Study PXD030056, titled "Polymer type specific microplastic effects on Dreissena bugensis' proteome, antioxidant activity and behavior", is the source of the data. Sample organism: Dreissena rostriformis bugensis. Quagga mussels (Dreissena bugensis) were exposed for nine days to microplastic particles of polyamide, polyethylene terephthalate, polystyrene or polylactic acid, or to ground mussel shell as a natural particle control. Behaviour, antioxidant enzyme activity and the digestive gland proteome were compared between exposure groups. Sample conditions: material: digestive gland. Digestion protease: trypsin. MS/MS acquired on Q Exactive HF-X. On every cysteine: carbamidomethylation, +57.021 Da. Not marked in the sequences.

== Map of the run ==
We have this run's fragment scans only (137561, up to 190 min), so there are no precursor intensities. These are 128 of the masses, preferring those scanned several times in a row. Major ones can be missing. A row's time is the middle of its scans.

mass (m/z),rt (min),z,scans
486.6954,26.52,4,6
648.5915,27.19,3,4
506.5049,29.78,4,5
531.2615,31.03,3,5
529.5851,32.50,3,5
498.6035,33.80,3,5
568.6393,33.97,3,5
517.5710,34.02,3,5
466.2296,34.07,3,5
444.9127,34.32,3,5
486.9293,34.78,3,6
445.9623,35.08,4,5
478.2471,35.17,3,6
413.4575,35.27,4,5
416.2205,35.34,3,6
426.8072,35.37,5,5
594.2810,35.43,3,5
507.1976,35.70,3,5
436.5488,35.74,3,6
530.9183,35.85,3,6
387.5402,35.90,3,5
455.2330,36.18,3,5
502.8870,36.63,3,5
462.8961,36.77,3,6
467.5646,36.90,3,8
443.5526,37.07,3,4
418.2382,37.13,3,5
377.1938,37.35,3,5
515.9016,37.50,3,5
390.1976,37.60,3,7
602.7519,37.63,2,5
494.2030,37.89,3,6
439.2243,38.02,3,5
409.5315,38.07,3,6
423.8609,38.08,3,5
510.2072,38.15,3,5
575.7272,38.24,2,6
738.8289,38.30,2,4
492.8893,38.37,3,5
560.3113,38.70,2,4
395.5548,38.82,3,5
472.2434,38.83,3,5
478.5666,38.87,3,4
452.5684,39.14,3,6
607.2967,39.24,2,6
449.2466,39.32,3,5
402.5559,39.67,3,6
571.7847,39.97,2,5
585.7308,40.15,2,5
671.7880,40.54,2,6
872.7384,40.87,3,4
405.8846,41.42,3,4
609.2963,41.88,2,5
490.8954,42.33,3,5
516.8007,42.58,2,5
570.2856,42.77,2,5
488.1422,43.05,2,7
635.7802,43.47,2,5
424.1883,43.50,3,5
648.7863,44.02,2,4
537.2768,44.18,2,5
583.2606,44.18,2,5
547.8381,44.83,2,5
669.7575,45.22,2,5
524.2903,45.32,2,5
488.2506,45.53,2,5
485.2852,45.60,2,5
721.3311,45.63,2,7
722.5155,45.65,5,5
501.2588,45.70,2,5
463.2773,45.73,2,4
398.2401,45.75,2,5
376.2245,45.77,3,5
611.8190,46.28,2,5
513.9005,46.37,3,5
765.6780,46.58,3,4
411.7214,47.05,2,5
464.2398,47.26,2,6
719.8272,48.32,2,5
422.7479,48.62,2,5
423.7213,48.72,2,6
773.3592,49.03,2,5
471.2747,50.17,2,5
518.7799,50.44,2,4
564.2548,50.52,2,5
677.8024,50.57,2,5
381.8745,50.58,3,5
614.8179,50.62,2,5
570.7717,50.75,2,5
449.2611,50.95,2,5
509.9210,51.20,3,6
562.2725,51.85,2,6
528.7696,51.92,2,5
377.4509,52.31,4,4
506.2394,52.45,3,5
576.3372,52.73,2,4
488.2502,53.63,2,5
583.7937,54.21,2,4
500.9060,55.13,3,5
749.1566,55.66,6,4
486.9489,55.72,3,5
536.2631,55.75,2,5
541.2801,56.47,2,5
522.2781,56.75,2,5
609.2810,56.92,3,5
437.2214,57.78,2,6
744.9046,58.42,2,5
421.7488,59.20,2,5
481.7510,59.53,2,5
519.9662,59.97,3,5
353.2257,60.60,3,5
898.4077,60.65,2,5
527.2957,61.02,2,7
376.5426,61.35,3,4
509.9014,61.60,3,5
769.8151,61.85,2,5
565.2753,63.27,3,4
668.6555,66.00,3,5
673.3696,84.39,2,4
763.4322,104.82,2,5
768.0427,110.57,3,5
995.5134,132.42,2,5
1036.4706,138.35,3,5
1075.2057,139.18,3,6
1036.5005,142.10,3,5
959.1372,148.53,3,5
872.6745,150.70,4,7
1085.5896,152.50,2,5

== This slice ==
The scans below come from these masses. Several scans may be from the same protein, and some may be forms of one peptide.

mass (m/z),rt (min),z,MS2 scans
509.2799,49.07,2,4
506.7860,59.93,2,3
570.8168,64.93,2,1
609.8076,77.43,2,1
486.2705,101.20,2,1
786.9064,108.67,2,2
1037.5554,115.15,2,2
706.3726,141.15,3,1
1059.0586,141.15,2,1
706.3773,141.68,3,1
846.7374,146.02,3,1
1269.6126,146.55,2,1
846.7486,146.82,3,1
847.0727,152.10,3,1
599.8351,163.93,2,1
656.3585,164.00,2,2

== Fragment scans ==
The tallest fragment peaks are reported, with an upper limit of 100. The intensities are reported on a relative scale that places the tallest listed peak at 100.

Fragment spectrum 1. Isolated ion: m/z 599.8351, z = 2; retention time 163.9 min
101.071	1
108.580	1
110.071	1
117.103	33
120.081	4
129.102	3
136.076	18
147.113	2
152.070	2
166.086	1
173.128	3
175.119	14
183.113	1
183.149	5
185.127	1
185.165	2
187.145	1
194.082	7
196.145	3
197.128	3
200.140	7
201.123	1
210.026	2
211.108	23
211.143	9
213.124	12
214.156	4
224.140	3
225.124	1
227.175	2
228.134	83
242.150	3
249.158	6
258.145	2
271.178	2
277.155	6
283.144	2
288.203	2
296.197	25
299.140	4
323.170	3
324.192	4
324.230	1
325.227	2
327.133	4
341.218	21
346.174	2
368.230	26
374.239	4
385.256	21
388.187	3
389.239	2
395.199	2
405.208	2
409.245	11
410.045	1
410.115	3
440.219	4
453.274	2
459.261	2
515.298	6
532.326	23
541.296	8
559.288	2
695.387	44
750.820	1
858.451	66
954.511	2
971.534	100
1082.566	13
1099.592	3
Annotated peaks: 175.119 -> y1 +R, 288.203 -> y2 +I, 385.256 -> y3 +P, 532.326 -> y4 +F, 695.387 -> y5 +Y, 858.451 -> y6 +Y, 971.534 -> y7 +L, 1099.592 -> y8 +Q, 228.134 -> b2 +VQ, 341.218 -> b3 +L, 271.178 -> y2-NH3, 368.230 -> y3-NH3, 515.298 -> y4-NH3, 954.511 -> y7-NH3, 1082.566 -> y8-NH3, 211.108 -> b2-NH3, 324.192 -> b3-NH3, 200.140 -> a2, 183.149 -> internal PI-CO, 211.143 -> internal PI, 214.156 -> internal QL-CO, 242.150 -> internal QL, 249.158 -> internal LY-CO, 277.155 -> internal LY, 299.140 -> internal YY-CO, 327.133 -> internal YY, 440.219 -> internal LYY, 101.071 -> Imm-Q, 120.081 -> Imm-F, 136.076 -> Imm-Y
Top candidate: VQLYYFPIR [very strong]

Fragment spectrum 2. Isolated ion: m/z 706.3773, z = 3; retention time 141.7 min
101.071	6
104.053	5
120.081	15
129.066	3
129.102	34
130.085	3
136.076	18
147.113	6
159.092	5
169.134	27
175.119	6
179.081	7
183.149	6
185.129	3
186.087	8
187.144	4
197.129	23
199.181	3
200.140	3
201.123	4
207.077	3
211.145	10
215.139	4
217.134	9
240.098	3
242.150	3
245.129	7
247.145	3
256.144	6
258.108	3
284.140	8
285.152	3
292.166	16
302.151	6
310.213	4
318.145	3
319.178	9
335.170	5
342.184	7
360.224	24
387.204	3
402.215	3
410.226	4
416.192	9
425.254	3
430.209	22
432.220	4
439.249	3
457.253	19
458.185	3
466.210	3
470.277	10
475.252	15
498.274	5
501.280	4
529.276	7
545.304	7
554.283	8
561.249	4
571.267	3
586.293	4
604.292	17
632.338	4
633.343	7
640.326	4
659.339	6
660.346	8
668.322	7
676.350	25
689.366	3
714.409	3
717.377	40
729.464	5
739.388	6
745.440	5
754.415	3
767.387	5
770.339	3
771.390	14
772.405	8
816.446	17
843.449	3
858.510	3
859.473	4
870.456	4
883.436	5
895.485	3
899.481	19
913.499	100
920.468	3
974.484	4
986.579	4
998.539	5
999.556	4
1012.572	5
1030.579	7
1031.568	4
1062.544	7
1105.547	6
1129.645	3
Annotated peaks: 147.113 -> y1 +K, 360.224 -> y4 +GGV, 475.252 -> y5 +D, 604.292 -> y6 +E, 717.377 -> y7 +I, 816.446 -> y8 +V, 913.499 -> y9 +P, 457.253 -> y9++, 1012.572 -> y10 +V, 843.449 -> y16++, 207.077 -> b1 +(+43.01)-Y, 335.170 -> b2 +K, 432.220 -> b3 +P, 545.304 -> b4 +L, 676.350 -> b5 +M, 387.204 -> b6++ +P, 920.468 -> b7 +F, 1105.547 -> b9 +GQ, 129.102 -> y1-H2O, 130.085 -> y1-NH3, 895.485 -> y9-H2O, 498.274 -> y10-NH3++, 318.145 -> b2-NH3, 179.081 -> a1, 169.134 -> internal VP-CO, 183.149 -> internal PL-CO, 186.087 -> internal GQ, 197.129 -> internal VP, 211.145 -> internal PL, 217.134 -> internal PF-CO, 245.129 -> internal PF, 302.151 -> internal PFG, 310.213 -> internal PVI, 342.184 -> internal PLM, 430.209 -> internal PFGQ, 470.277 -> internal KPLM, 529.276 -> internal PFGQV, 554.283 -> internal PVIED, 101.071 -> Imm-Q, 104.053 -> Imm-M, 120.081 -> Imm-F, 136.076 -> Imm-Y
Top candidate: (+43.01)-YKPLMPFGQVPVIEDGGVK [strong]

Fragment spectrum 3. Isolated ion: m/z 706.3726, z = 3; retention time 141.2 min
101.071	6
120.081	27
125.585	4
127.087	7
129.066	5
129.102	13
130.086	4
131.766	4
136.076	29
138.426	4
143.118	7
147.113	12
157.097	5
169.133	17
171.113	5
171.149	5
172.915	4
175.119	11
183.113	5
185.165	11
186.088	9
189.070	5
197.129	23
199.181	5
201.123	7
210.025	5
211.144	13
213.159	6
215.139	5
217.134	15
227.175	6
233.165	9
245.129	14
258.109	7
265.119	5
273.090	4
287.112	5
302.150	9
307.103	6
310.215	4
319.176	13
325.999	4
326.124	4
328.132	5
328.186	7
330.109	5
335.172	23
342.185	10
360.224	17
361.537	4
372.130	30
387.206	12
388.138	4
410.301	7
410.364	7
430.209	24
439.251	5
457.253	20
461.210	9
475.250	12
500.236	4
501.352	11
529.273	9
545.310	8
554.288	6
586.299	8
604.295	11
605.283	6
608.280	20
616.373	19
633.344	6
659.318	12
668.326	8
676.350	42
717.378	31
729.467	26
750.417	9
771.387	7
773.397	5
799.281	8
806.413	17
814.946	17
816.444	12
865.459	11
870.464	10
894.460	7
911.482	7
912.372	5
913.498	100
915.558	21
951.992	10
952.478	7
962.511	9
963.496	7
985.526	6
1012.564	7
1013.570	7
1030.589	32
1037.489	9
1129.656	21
The same precursor as scan 2. Recurring here: that scan's y4, y5, y6, y7, y8, y9, y9++ and y10.
Annotated peaks: 147.113 -> y1 +K, 360.224 -> y4 +GGV, 475.250 -> y5 +D, 604.295 -> y6 +E, 717.378 -> y7 +I, 816.444 -> y8 +V, 913.498 -> y9 +P, 457.253 -> y9++, 1012.564 -> y10 +V, 335.172 -> b2 +(+43.01)-YK, 545.310 -> b4 +PL, 676.350 -> b5 +M, 773.397 -> b6 +P, 387.206 -> b6++, 129.102 -> y1-H2O, 130.086 -> y1-NH3, 659.318 -> b5-NH3, 302.150 -> internal PFG, 310.215 -> internal PVI, 342.185 -> internal PLM, 430.209 -> internal PFGQ, 529.273 -> internal PFGQV, 101.071 -> Imm-Q, 120.081 -> Imm-F, 136.076 -> Imm-Y, 1013.570 -> y10 isotope
Top candidate: (+43.01)-YKPLMPFGQVPVIEDGGVK [strong]

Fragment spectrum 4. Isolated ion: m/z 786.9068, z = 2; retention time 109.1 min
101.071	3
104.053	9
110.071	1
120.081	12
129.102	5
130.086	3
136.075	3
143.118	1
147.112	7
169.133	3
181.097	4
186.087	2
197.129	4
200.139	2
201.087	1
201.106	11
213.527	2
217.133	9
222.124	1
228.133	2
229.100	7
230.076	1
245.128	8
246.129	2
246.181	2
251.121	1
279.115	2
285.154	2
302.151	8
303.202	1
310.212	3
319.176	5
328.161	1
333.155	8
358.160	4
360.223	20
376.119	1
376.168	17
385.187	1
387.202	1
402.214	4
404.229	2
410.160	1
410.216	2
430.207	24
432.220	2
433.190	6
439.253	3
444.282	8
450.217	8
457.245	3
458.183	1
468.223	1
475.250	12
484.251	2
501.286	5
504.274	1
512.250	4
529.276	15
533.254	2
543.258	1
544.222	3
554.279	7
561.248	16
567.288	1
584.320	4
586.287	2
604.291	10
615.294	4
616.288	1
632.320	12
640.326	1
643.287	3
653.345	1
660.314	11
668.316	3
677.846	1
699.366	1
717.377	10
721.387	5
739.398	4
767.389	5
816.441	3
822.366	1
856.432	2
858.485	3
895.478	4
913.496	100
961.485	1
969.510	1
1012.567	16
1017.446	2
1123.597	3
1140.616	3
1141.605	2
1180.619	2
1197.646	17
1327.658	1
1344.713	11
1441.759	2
Compared with scan 3, the neutral mass is about 544.30 Da lighter. The peaks in common include scan 3's y1, y4, y5, y6, y7, y8, y9 and y10. Moved by the same mass: that scan's b6 to 229.100 (b2 here).
Annotated peaks: 147.112 -> y1 +K, 246.181 -> y2 +V, 303.202 -> y3 +G, 360.223 -> y4 +G, 475.250 -> y5 +D, 604.291 -> y6 +E, 717.377 -> y7 +I, 816.441 -> y8 +V, 913.496 -> y9 +P, 1012.567 -> y10 +V, 1140.616 -> y11 +Q, 1197.646 -> y12 +G, 1344.713 -> y13 +F, 1441.759 -> y14 +P, 721.387 -> y14++, 229.100 -> b2 +MP, 376.168 -> b3 +F, 433.190 -> b4 +G, 561.248 -> b5 +Q, 660.314 -> b6 +V, 856.432 -> b8 +PV, 129.102 -> y1-H2O, 130.086 -> y1-NH3, 586.287 -> y6-H2O, 699.366 -> y7-H2O, 895.478 -> y9-H2O, 1123.597 -> y11-NH3, 1180.619 -> y12-NH3, 358.160 -> b3-H2O, 544.222 -> b5-NH3, 643.287 -> b6-NH3, 201.106 -> a2, 533.254 -> a5, 632.320 -> a6, 169.133 -> internal VP-CO, 186.087 -> internal GQ, 197.129 -> internal VP, 200.139 -> internal QV-CO, 217.133 -> internal PF-CO, 228.133 -> internal QV, 230.076 -> internal DGG, 245.128 -> internal PF, 285.154 -> internal GQV, 302.151 -> internal PFG, 310.212 -> internal PVI, 333.155 -> internal FGQ, 430.207 -> internal PFGQ, 432.220 -> internal FGQV, 439.253 -> internal PVIE, 529.276 -> internal PFGQV, 554.279 -> internal PVIED, 101.071 -> Imm-Q, 104.053 -> Imm-M, 120.081 -> Imm-F
Top candidate: MPFGQVPVIEDGGVK [very strong]

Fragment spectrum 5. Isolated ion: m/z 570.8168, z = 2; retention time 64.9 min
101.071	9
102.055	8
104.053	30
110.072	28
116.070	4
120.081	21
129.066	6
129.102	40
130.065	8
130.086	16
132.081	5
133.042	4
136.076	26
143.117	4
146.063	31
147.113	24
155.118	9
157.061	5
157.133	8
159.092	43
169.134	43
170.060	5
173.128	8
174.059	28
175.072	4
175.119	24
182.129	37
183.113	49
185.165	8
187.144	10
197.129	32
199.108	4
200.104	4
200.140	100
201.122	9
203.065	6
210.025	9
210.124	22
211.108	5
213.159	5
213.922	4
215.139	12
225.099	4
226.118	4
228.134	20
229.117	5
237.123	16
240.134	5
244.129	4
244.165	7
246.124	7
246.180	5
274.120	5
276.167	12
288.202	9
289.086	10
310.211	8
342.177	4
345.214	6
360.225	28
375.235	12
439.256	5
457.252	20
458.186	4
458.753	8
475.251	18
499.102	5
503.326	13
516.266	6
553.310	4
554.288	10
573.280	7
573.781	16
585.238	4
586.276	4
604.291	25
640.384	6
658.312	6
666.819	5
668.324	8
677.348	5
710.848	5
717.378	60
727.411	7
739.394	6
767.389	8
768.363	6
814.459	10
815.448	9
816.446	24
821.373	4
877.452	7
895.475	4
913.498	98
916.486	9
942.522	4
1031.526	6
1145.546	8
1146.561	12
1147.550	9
Compared with scan 4, the neutral mass is about 432.18 Da lighter. The peaks in common include scan 4's y1, y2, y4, y5, y6, y7, y8 and y9. Shifted by that mass: scan 4's b6 to 228.134 (b2 here).
Annotated peaks: 147.113 -> y1 +K, 246.180 -> y2 +V, 360.225 -> y4 +GG, 475.251 -> y5 +D, 604.291 -> y6 +E, 717.378 -> y7 +I, 816.446 -> y8 +V, 913.498 -> y9 +P, 457.252 -> y9++, 228.134 -> b2 +QV, 129.102 -> y1-H2O, 130.086 -> y1-NH3, 210.124 -> b2-H2O, 211.108 -> b2-NH3, 101.071 -> a1, 200.140 -> a2, 310.211 -> internal PVI, 439.256 -> internal PVIE, 102.055 -> Imm-E
Top candidate: QVPVIEDGGVK [very strong]

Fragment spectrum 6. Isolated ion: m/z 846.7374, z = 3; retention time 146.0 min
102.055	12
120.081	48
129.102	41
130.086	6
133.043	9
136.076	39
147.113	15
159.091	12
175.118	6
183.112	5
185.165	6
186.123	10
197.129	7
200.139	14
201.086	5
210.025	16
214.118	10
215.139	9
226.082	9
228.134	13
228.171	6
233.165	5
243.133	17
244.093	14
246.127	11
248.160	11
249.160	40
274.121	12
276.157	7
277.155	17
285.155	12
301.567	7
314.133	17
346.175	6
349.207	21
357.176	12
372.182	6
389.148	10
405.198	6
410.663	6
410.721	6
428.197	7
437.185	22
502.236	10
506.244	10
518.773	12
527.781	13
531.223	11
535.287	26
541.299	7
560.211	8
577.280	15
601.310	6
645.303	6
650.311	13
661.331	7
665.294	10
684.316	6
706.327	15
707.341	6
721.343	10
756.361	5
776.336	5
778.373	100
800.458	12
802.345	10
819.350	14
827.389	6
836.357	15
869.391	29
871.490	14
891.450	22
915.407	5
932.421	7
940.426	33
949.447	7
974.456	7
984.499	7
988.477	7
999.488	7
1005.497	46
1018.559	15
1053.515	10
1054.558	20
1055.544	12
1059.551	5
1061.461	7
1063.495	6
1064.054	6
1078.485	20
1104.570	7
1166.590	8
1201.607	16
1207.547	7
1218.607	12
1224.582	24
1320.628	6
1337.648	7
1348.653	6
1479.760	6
Annotated peaks: 147.113 -> y1 +K, 248.160 -> y2 +T, 349.207 -> y3 +T, 535.287 -> y4 +W, 650.311 -> y5 +D, 721.343 -> y6 +A, 778.373 -> y7 +G, 891.450 -> y8 +I, 1005.497 -> y9 +N, 1104.570 -> y10 +V, 1218.607 -> y11 +N, 277.155 -> b2 +YI, 437.185 -> b3 +C, 665.294 -> b5 +LD, 836.357 -> b7 +NG, 949.447 -> b8 +I, 1078.485 -> b9 +E, 1320.628 -> b11 +LE, 129.102 -> y1-H2O, 130.086 -> y1-NH3, 988.477 -> y9-NH3, 932.421 -> b8-NH3, 1061.461 -> b9-NH3, 249.160 -> a2, 186.123 -> internal NV-CO, 200.139 -> internal NI-CO, 214.118 -> internal NV, 215.139 -> internal IE-CO, 226.082 -> internal EN-H2O, 228.134 -> internal NI, 243.133 -> internal IE, 244.093 -> internal EN, 246.127 -> internal IC-CO, 274.121 -> internal IC, 285.155 -> internal NGI, 357.176 -> internal LEN, 389.148 -> internal CLD, 502.236 -> internal ICLD, 102.055 -> Imm-E, 133.043 -> Imm-C(cam), 136.076 -> Imm-Y, 159.091 -> Imm-W
Top candidate: YICLDNGIELENVNIGADWTTK [strong]

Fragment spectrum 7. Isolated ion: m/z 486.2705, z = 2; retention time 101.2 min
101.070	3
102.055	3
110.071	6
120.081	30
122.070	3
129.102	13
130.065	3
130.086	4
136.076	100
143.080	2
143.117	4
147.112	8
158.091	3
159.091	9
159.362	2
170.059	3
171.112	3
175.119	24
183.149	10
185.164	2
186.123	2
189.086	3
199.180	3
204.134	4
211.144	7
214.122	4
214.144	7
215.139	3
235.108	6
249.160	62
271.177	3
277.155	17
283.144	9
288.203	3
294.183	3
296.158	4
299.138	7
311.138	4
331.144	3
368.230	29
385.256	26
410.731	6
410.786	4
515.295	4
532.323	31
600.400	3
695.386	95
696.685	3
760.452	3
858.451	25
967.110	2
Relative to scan 1, this peptide measures about 227.13 Da lighter. Shared peaks include scan 1's y1, y2, y3, y4, y5 and y6.
Annotated peaks: 175.119 -> y1 +R, 288.203 -> y2 +I, 385.256 -> y3 +P, 532.323 -> y4 +F, 695.386 -> y5 +Y, 858.451 -> y6 +Y, 277.155 -> b2 +LY, 158.091 -> y1-NH3, 271.177 -> y2-NH3, 368.230 -> y3-NH3, 515.295 -> y4-NH3, 249.160 -> a2, 183.149 -> internal PI-CO, 211.144 -> internal PI, 283.144 -> internal YF-CO, 311.138 -> internal YF, 120.081 -> Imm-F, 136.076 -> Imm-Y
Top candidate: LYYFPIR [very strong]

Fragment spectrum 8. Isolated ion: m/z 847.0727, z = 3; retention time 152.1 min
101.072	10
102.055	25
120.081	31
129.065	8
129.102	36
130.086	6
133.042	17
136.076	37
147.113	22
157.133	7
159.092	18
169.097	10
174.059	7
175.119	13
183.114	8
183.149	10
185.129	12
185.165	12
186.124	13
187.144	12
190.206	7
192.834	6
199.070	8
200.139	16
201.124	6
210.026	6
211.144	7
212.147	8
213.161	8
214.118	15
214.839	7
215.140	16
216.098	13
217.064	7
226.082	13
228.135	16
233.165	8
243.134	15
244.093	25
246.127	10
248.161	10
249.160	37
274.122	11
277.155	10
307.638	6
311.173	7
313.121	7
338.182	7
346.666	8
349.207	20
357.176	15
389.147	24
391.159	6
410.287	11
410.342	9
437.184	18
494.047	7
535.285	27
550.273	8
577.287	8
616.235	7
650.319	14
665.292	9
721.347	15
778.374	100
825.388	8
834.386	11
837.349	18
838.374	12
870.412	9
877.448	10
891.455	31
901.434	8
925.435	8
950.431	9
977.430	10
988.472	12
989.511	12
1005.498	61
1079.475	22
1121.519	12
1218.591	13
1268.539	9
Compared with scan 6, the neutral mass is about 1.01 Da heavier. The peaks in common include that scan's y3, y4, y5, y6, y7, y8, y9 and y11. Moved by the same mass: scan 6's b7 to 837.349, b8 to 950.431, b9 to 1079.475.
Annotated peaks: 147.113 -> y1 +K, 248.161 -> y2 +T, 349.207 -> y3 +T, 535.285 -> y4 +W, 650.319 -> y5 +D, 721.347 -> y6 +A, 778.374 -> y7 +G, 891.455 -> y8 +I, 1005.498 -> y9 +N, 1218.591 -> y11 +NV, 277.155 -> b2 +YI, 437.184 -> b3 +C, 550.273 -> b4 +L, 665.292 -> b5 +D, 837.349 -> b7 +N(+0.98)G, 950.431 -> b8 +I, 1079.475 -> b9 +E, 129.102 -> y1-H2O, 130.086 -> y1-NH3, 988.472 -> y9-NH3, 249.160 -> a2, 101.072 -> internal GA-CO, 129.065 -> internal GA, 186.124 -> internal NV-CO, 200.139 -> internal NI-CO, 214.118 -> internal NV, 215.140 -> internal IE-CO, 216.098 -> internal EN-CO, 226.082 -> internal EN-H2O, 228.135 -> internal NI, 243.134 -> internal IE, 244.093 -> internal EN, 246.127 -> internal IC-CO, 274.122 -> internal IC, 357.176 -> internal LEN, 389.147 -> internal CLD, 102.055 -> Imm-E, 133.042 -> Imm-C(cam), 136.076 -> Imm-Y, 159.092 -> Imm-W
Top candidate: YICLDN(+0.98)GIELENVNIGADWTTK [strong]

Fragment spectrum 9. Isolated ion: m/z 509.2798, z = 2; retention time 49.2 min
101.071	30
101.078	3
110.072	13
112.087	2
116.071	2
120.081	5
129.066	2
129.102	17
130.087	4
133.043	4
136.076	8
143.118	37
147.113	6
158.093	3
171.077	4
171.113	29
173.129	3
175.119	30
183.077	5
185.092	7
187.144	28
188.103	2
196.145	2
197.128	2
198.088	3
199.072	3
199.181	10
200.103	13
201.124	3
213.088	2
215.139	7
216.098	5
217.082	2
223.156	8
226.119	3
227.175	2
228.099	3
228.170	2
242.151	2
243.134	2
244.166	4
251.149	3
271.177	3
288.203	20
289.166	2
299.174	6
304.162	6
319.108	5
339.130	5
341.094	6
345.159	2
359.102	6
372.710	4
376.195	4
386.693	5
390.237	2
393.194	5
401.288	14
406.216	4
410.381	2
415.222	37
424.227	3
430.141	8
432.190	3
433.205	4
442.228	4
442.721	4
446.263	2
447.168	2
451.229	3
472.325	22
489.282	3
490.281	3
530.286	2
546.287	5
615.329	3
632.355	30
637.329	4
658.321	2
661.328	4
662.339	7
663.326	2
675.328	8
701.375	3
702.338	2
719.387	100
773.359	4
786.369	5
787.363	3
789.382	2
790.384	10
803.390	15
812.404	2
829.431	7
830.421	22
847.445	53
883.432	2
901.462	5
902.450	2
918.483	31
Annotated peaks: 175.119 -> y1 +R, 288.203 -> y2 +L, 401.288 -> y3 +I, 472.325 -> y4 +A, 632.355 -> y5 +C, 719.387 -> y6 +S, 847.445 -> y7 +Q, 424.227 -> y7++, 918.483 -> y8 +A, 171.113 -> b2 +VA, 299.174 -> b3 +Q, 158.093 -> y1-NH3, 615.329 -> y5-NH3, 701.375 -> y6-H2O, 829.431 -> y7-H2O, 830.421 -> y7-NH3, 415.222 -> y7-H2O++, 901.462 -> y8-NH3, 451.229 -> y8-NH3++, 143.118 -> a2, 271.177 -> a3, 188.103 -> internal QS-CO, 198.088 -> internal QS-H2O, 199.181 -> internal IL-CO, 200.103 -> internal AQ, 216.098 -> internal QS, 227.175 -> internal IL, 319.108 -> internal SCA, 345.159 -> internal CAI, 432.190 -> internal SCAI, 447.168 -> internal AQSC, 101.071 -> Imm-Q, 112.087 -> Imm-R-NH3, 133.043 -> Imm-C(cam)
Top candidate: VAQSCAILR [very strong]

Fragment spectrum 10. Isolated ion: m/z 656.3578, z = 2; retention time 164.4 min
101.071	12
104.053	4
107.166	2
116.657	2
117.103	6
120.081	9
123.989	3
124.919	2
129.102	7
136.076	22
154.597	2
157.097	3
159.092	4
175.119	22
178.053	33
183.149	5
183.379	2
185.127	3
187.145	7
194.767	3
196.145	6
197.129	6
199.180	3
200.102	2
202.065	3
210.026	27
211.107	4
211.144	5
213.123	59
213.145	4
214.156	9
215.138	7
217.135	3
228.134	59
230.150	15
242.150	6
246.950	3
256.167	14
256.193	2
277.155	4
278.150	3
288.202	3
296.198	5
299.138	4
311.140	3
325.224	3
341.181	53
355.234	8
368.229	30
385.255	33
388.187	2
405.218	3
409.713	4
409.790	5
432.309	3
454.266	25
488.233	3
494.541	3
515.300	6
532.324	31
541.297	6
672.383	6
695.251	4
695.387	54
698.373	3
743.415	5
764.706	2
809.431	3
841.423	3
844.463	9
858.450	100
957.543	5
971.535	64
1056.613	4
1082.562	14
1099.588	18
Against scan 1, the neutral mass is about 113.05 Da heavier. Shared peaks include that scan's y1, y2, y3, y4, y5, y6, y7 and y8. Moved by the same mass: scan 1's b2 to 341.181 (b3 here), b3 to 454.266 (b4 here).
Annotated peaks: 175.119 -> y1 +R, 288.202 -> y2 +I, 385.255 -> y3 +P, 532.324 -> y4 +F, 695.387 -> y5 +Y, 858.450 -> y6 +Y, 971.535 -> y7 +L, 1099.588 -> y8 +Q, 213.123 -> b2 +(+42.01)-AV, 341.181 -> b3 +Q, 454.266 -> b4 +L, 368.229 -> y3-NH3, 515.300 -> y4-NH3, 841.423 -> y6-NH3, 1082.562 -> y8-NH3, 185.127 -> a2, 183.149 -> internal PI-CO, 211.144 -> internal PI, 214.156 -> internal QL-CO, 228.134 -> internal VQ, 242.150 -> internal QL, 277.155 -> internal LY, 311.140 -> internal YF, 101.071 -> Imm-Q, 120.081 -> Imm-F, 136.076 -> Imm-Y
Top candidate: (+42.01)-AVQLYYFPIR [very strong]

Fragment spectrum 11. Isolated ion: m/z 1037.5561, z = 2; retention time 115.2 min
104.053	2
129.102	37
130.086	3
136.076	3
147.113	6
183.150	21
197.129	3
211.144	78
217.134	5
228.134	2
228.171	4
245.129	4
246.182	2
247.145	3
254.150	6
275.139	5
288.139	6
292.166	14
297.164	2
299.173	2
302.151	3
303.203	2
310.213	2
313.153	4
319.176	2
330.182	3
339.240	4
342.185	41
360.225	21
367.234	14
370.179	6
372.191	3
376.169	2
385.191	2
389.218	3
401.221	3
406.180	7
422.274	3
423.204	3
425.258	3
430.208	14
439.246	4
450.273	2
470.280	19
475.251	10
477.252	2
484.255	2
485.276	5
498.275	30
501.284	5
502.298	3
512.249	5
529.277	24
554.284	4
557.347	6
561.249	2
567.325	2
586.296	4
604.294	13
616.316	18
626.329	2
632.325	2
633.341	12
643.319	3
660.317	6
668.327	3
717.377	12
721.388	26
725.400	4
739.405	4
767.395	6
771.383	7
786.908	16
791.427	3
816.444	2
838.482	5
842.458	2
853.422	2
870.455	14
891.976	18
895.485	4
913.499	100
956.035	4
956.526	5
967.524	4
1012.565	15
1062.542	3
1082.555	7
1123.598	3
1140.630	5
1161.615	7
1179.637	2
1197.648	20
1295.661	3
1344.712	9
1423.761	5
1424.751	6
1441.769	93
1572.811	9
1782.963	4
Relative to scan 3, the neutral mass is about 43.00 Da lighter. The peaks in common include scan 3's y1, y4, y5, y6, y7, y8, y9 and y10. Shifted by that mass: scan 3's b2 to 292.166, b5 to 633.341.
Annotated peaks: 147.113 -> y1 +K, 246.182 -> y2 +V, 303.203 -> y3 +G, 360.225 -> y4 +G, 475.251 -> y5 +D, 604.294 -> y6 +E, 717.377 -> y7 +I, 816.444 -> y8 +V, 913.499 -> y9 +P, 1012.565 -> y10 +V, 1140.630 -> y11 +Q, 1197.648 -> y12 +G, 1344.712 -> y13 +F, 1441.769 -> y14 +P, 721.388 -> y14++, 1572.811 -> y15 +M, 786.908 -> y15++, 891.976 -> y17++ +PL, 292.166 -> b2 +YK, 389.218 -> b3 +P, 502.298 -> b4 +L, 633.341 -> b5 +M, 1062.542 -> b9, 1161.615 -> b10 +V, 129.102 -> y1-H2O, 130.086 -> y1-NH3, 228.171 -> y2-H2O, 895.485 -> y9-H2O, 498.275 -> y10-NH3++, 1123.598 -> y11-NH3, 1179.637 -> y12-H2O, 1423.761 -> y14-H2O, 1424.751 -> y14-NH3, 275.139 -> b2-NH3, 372.191 -> b3-NH3, 485.276 -> b4-NH3, 616.316 -> b5-NH3, 791.427 -> b14-H2O++, 183.150 -> internal PL-CO, 197.129 -> internal VP, 211.144 -> internal PL, 217.134 -> internal PF-CO, 228.134 -> internal QV, 245.129 -> internal PF, 302.151 -> internal PFG, 310.213 -> internal PVI, 339.240 -> internal KPL, 342.185 -> internal PLM, 376.169 -> internal MPF, 430.208 -> internal PFGQ, 470.280 -> internal KPLM, 529.277 -> internal PFGQV, 554.284 -> internal PVIED, 626.329 -> internal PFGQVP, 104.053 -> Imm-M, 136.076 -> Imm-Y
Top candidate: YKPLMPFGQVPVIEDGGVK [very strong]

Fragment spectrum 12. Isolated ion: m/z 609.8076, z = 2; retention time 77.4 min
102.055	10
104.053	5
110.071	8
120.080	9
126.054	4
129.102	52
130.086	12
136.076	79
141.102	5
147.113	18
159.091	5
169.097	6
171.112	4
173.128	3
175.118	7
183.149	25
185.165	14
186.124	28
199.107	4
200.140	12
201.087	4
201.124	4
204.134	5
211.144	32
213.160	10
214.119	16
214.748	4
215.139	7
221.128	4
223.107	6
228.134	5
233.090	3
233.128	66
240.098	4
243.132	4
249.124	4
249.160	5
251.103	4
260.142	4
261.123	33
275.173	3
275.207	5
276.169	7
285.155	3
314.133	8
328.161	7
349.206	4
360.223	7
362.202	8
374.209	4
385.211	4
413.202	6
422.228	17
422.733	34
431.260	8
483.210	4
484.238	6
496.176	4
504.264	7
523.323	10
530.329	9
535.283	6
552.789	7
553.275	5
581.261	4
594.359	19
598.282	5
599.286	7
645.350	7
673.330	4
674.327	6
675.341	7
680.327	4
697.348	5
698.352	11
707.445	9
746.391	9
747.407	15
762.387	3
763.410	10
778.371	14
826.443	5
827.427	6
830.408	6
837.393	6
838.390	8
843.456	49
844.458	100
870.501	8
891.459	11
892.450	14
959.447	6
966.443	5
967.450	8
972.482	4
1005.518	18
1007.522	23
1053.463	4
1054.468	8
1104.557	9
Compared with scan 6, the neutral mass is about 1319.59 Da lighter. Recurring here: scan 6's y1, y3, y4, y7, y8, y9 and y10.
Annotated peaks: 147.113 -> y1 +K, 349.206 -> y3 +TT, 535.283 -> y4 +W, 778.371 -> y7 +GAD, 891.459 -> y8 +I, 1005.518 -> y9 +N, 1104.557 -> y10 +V, 552.789 -> y10++, 214.119 -> b2 +NV, 328.161 -> b3 +N, 129.102 -> y1-H2O, 130.086 -> y1-NH3, 186.124 -> a2, 159.091 -> Imm-W
Top candidate: NVNIGADWTTK [moderate]

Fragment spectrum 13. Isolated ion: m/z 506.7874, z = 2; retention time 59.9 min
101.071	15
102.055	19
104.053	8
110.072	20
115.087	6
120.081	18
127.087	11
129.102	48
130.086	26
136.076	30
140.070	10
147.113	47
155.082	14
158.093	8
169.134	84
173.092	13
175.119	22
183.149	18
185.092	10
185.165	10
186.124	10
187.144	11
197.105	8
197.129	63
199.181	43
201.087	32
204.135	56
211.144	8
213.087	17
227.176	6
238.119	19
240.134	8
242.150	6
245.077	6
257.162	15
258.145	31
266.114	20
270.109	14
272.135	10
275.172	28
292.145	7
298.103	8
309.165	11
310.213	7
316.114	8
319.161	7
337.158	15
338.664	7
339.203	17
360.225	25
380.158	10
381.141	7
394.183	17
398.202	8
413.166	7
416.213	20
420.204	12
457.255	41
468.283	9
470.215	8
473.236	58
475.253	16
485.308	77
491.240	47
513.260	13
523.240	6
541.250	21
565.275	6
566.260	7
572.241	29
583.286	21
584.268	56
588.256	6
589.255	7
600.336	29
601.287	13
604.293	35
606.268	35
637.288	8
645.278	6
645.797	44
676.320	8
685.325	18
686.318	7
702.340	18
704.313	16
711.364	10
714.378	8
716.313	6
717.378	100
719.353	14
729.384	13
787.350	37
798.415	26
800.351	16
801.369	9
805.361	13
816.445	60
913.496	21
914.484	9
Against scan 5, this peptide measures about 128.06 Da lighter. Shared peaks include scan 5's y1, y4, y5, y6, y7, y8, y9 and y9++.
Annotated peaks: 147.113 -> y1 +K, 360.225 -> y4 +GGV, 475.253 -> y5 +D, 604.293 -> y6 +E, 717.378 -> y7 +I, 816.445 -> y8 +V, 913.496 -> y9 +P, 457.255 -> y9++, 197.129 -> b2 +VP, 129.102 -> y1-H2O, 130.086 -> y1-NH3, 169.134 -> a2, 310.213 -> internal PVI, 102.055 -> Imm-E
Top candidate: VPVIEDGGVK [very strong]

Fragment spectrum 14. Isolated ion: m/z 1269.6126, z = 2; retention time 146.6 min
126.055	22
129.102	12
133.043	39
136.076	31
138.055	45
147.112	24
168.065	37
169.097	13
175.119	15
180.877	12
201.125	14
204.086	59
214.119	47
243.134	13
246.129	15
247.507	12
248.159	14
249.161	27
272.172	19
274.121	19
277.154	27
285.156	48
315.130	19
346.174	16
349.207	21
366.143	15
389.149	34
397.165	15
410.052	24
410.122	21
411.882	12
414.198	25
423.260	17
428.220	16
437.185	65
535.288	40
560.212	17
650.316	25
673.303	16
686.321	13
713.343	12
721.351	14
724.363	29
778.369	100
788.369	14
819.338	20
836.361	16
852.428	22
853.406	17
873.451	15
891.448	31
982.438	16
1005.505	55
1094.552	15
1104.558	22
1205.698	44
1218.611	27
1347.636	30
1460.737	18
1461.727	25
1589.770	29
The same neutral mass as scan 6, at another charge. Recurring here: scan 6's y4, y5, y6, y7, y8, y9, y10 and y11.
Annotated peaks: 147.112 -> y1 +K, 248.159 -> y2 +T, 349.207 -> y3 +T, 535.288 -> y4 +W, 650.316 -> y5 +D, 721.351 -> y6 +A, 778.369 -> y7 +G, 891.448 -> y8 +I, 1005.505 -> y9 +N, 1104.558 -> y10 +V, 1218.611 -> y11 +N, 1347.636 -> y12 +E, 1460.737 -> y13 +L, 1589.770 -> y14 +E, 277.154 -> b2 +YI, 437.185 -> b3 +C, 836.361 -> b7, 129.102 -> y1-H2O, 873.451 -> y8-H2O, 819.338 -> b7-NH3, 249.161 -> a2, 214.119 -> internal NV, 243.134 -> internal IE, 246.129 -> internal IC-CO, 274.121 -> internal IC, 285.156 -> internal NGI, 389.149 -> internal CLD, 414.198 -> internal NGIE, 133.043 -> Imm-C(cam), 136.076 -> Imm-Y
Top candidate: YICLDNGIELENVNIGADWTTK [very strong]

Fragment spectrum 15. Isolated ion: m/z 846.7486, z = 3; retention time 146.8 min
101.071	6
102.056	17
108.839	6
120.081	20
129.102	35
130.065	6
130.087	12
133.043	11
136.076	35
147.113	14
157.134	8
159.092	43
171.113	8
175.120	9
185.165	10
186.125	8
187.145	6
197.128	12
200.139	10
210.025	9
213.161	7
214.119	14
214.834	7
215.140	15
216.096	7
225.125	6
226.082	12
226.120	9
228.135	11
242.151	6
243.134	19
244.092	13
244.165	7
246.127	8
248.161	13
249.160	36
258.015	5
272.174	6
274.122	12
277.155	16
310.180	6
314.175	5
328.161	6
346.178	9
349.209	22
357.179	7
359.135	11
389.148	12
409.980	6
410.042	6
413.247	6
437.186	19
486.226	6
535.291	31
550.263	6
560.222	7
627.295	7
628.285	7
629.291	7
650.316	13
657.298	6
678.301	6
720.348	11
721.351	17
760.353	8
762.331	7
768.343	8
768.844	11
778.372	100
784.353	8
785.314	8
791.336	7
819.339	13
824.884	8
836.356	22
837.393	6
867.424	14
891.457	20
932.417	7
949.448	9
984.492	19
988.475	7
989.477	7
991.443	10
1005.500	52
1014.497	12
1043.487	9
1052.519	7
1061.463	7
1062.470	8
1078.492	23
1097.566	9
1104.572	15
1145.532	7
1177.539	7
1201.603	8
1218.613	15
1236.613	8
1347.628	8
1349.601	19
Same neutral mass as scan 14, at another charge and at about the same time. Shared peaks include that scan's y4, y5, y6, y7, y8, y9, y10 and y11.
Annotated peaks: 147.113 -> y1 +K, 248.161 -> y2 +T, 349.209 -> y3 +T, 535.291 -> y4 +W, 650.316 -> y5 +D, 721.351 -> y6 +A, 778.372 -> y7 +G, 891.457 -> y8 +I, 1005.500 -> y9 +N, 1104.572 -> y10 +V, 1218.613 -> y11 +N, 277.155 -> b2 +YI, 437.186 -> b3 +C, 550.263 -> b4 +L, 836.356 -> b7 +DNG, 949.448 -> b8 +I, 1078.492 -> b9 +E, 129.102 -> y1-H2O, 130.087 -> y1-NH3, 988.475 -> y9-NH3, 819.339 -> b7-NH3, 932.417 -> b8-NH3, 1061.463 -> b9-NH3, 249.160 -> a2, 171.113 -> internal GI, 186.125 -> internal NV-CO, 200.139 -> internal NI-CO, 214.119 -> internal NV, 215.140 -> internal IE-CO, 216.096 -> internal EN-CO, 225.125 -> internal IE-H2O, 226.082 -> internal EN-H2O, 228.135 -> internal NI, 242.151 -> internal IGA, 243.134 -> internal IE, 244.092 -> internal EN, 246.127 -> internal IC-CO, 274.122 -> internal IC, 328.161 -> internal NVN, 357.179 -> internal LEN, 389.148 -> internal CLD, 102.056 -> Imm-E, 133.043 -> Imm-C(cam), 136.076 -> Imm-Y, 159.092 -> Imm-W, 989.477 -> y9-NH3 isotope, 1062.470 -> b9-NH3 isotope
Top candidate: YICLDNGIELENVNIGADWTTK [strong]

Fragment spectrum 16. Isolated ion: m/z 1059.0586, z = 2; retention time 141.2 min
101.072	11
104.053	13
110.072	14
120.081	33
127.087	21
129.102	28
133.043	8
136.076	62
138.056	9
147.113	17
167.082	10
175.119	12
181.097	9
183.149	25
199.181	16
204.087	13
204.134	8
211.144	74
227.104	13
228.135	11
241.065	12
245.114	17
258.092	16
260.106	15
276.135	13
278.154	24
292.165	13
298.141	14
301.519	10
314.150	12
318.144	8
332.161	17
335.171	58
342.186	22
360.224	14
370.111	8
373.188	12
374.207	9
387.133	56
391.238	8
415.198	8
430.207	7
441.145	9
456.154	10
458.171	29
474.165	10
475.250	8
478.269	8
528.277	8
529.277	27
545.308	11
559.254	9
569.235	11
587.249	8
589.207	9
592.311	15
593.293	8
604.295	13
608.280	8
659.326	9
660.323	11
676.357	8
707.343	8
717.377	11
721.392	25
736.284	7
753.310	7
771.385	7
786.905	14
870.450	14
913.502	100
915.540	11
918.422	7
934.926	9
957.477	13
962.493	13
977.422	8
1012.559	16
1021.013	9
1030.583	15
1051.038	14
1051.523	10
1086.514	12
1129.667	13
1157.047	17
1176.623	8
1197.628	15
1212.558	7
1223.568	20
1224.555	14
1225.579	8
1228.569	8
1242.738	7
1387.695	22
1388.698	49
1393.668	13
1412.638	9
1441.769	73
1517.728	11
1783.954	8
The same neutral mass as scan 3, at another charge and at about the same time. The peaks in common include that scan's b5, y1, y4, y5, y6, y7, y9 and y10.
Annotated peaks: 147.113 -> y1 +K, 360.224 -> y4 +GGV, 475.250 -> y5 +D, 604.295 -> y6 +E, 717.377 -> y7 +I, 913.502 -> y9 +PV, 1012.559 -> y10 +V, 1441.769 -> y14, 721.392 -> y14++, 786.905 -> y15++ +M, 335.171 -> b2 +(+43.01)-YK, 545.308 -> b4 +PL, 676.357 -> b5 +M, 129.102 -> y1-H2O, 318.144 -> b2-NH3, 415.198 -> b3-NH3, 528.277 -> b4-NH3, 659.326 -> b5-NH3, 870.450 -> b15-H2O++, 342.186 -> internal PLM, 430.207 -> internal PFGQ, 529.277 -> internal PFGQV, 101.072 -> Imm-Q, 104.053 -> Imm-M, 120.081 -> Imm-F, 136.076 -> Imm-Y
Top candidate: (+43.01)-YKPLMPFGQVPVIEDGGVK [moderate]; else YK(+43.01)PLMPFGQVPVIEDGGVK [very weak]

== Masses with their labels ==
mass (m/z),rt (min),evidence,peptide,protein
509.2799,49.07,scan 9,VAQSCAILR,glutathione transferase (A0A9D4CEL0)
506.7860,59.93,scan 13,VPVIEDGGVK,glutathione transferase (A0A9D4CEL0)
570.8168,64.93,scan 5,QVPVIEDGGVK,glutathione transferase (A0A9D4CEL0)
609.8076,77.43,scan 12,NVNIGADWTTK (uncertain),"a variant or close relative of glutathione transferase (A0A9D4CEL0), if the peptide is right"
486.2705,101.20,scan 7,LYYFPIR,glutathione transferase (A0A9D4CEL0)
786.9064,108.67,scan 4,MPFGQVPVIEDGGVK,glutathione transferase (A0A9D4CEL0)
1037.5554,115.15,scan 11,YKPLMPFGQVPVIEDGGVK,glutathione transferase (A0A9D4CEL0)
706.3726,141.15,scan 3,(+43.01)-YKPLMPFGQVPVIEDGGVK,glutathione transferase (A0A9D4CEL0)
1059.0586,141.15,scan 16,(+43.01)-YKPLMPFGQVPVIEDGGVK (site uncertain),glutathione transferase (A0A9D4CEL0)
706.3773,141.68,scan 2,(+43.01)-YKPLMPFGQVPVIEDGGVK,glutathione transferase (A0A9D4CEL0)
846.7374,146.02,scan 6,YICLDNGIELENVNIGADWTTK,a variant or close relative of glutathione transferase (A0A9D4CEL0)
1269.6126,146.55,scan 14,YICLDNGIELENVNIGADWTTK,a variant or close relative of glutathione transferase (A0A9D4CEL0)
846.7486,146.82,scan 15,YICLDNGIELENVNIGADWTTK,a variant or close relative of glutathione transferase (A0A9D4CEL0)
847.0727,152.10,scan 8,YICLDN(+0.98)GIELENVNIGADWTTK,a variant or close relative of glutathione transferase (A0A9D4CEL0)
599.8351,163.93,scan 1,VQLYYFPIR,glutathione transferase (A0A9D4CEL0)
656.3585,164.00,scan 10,(+42.01)-AVQLYYFPIR,glutathione transferase (A0A9D4CEL0)

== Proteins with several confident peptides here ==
- Scans 1, 2, 3, 4, 5, 6, 7, 8, 9, 10, 11, 13, 14, 15 and 16: 9 peptides of glutathione transferase (DPMN_049577, A0A9D4CEL0, Dreissena polymorpha) or of its close relatives. Scan 12 may belong here too.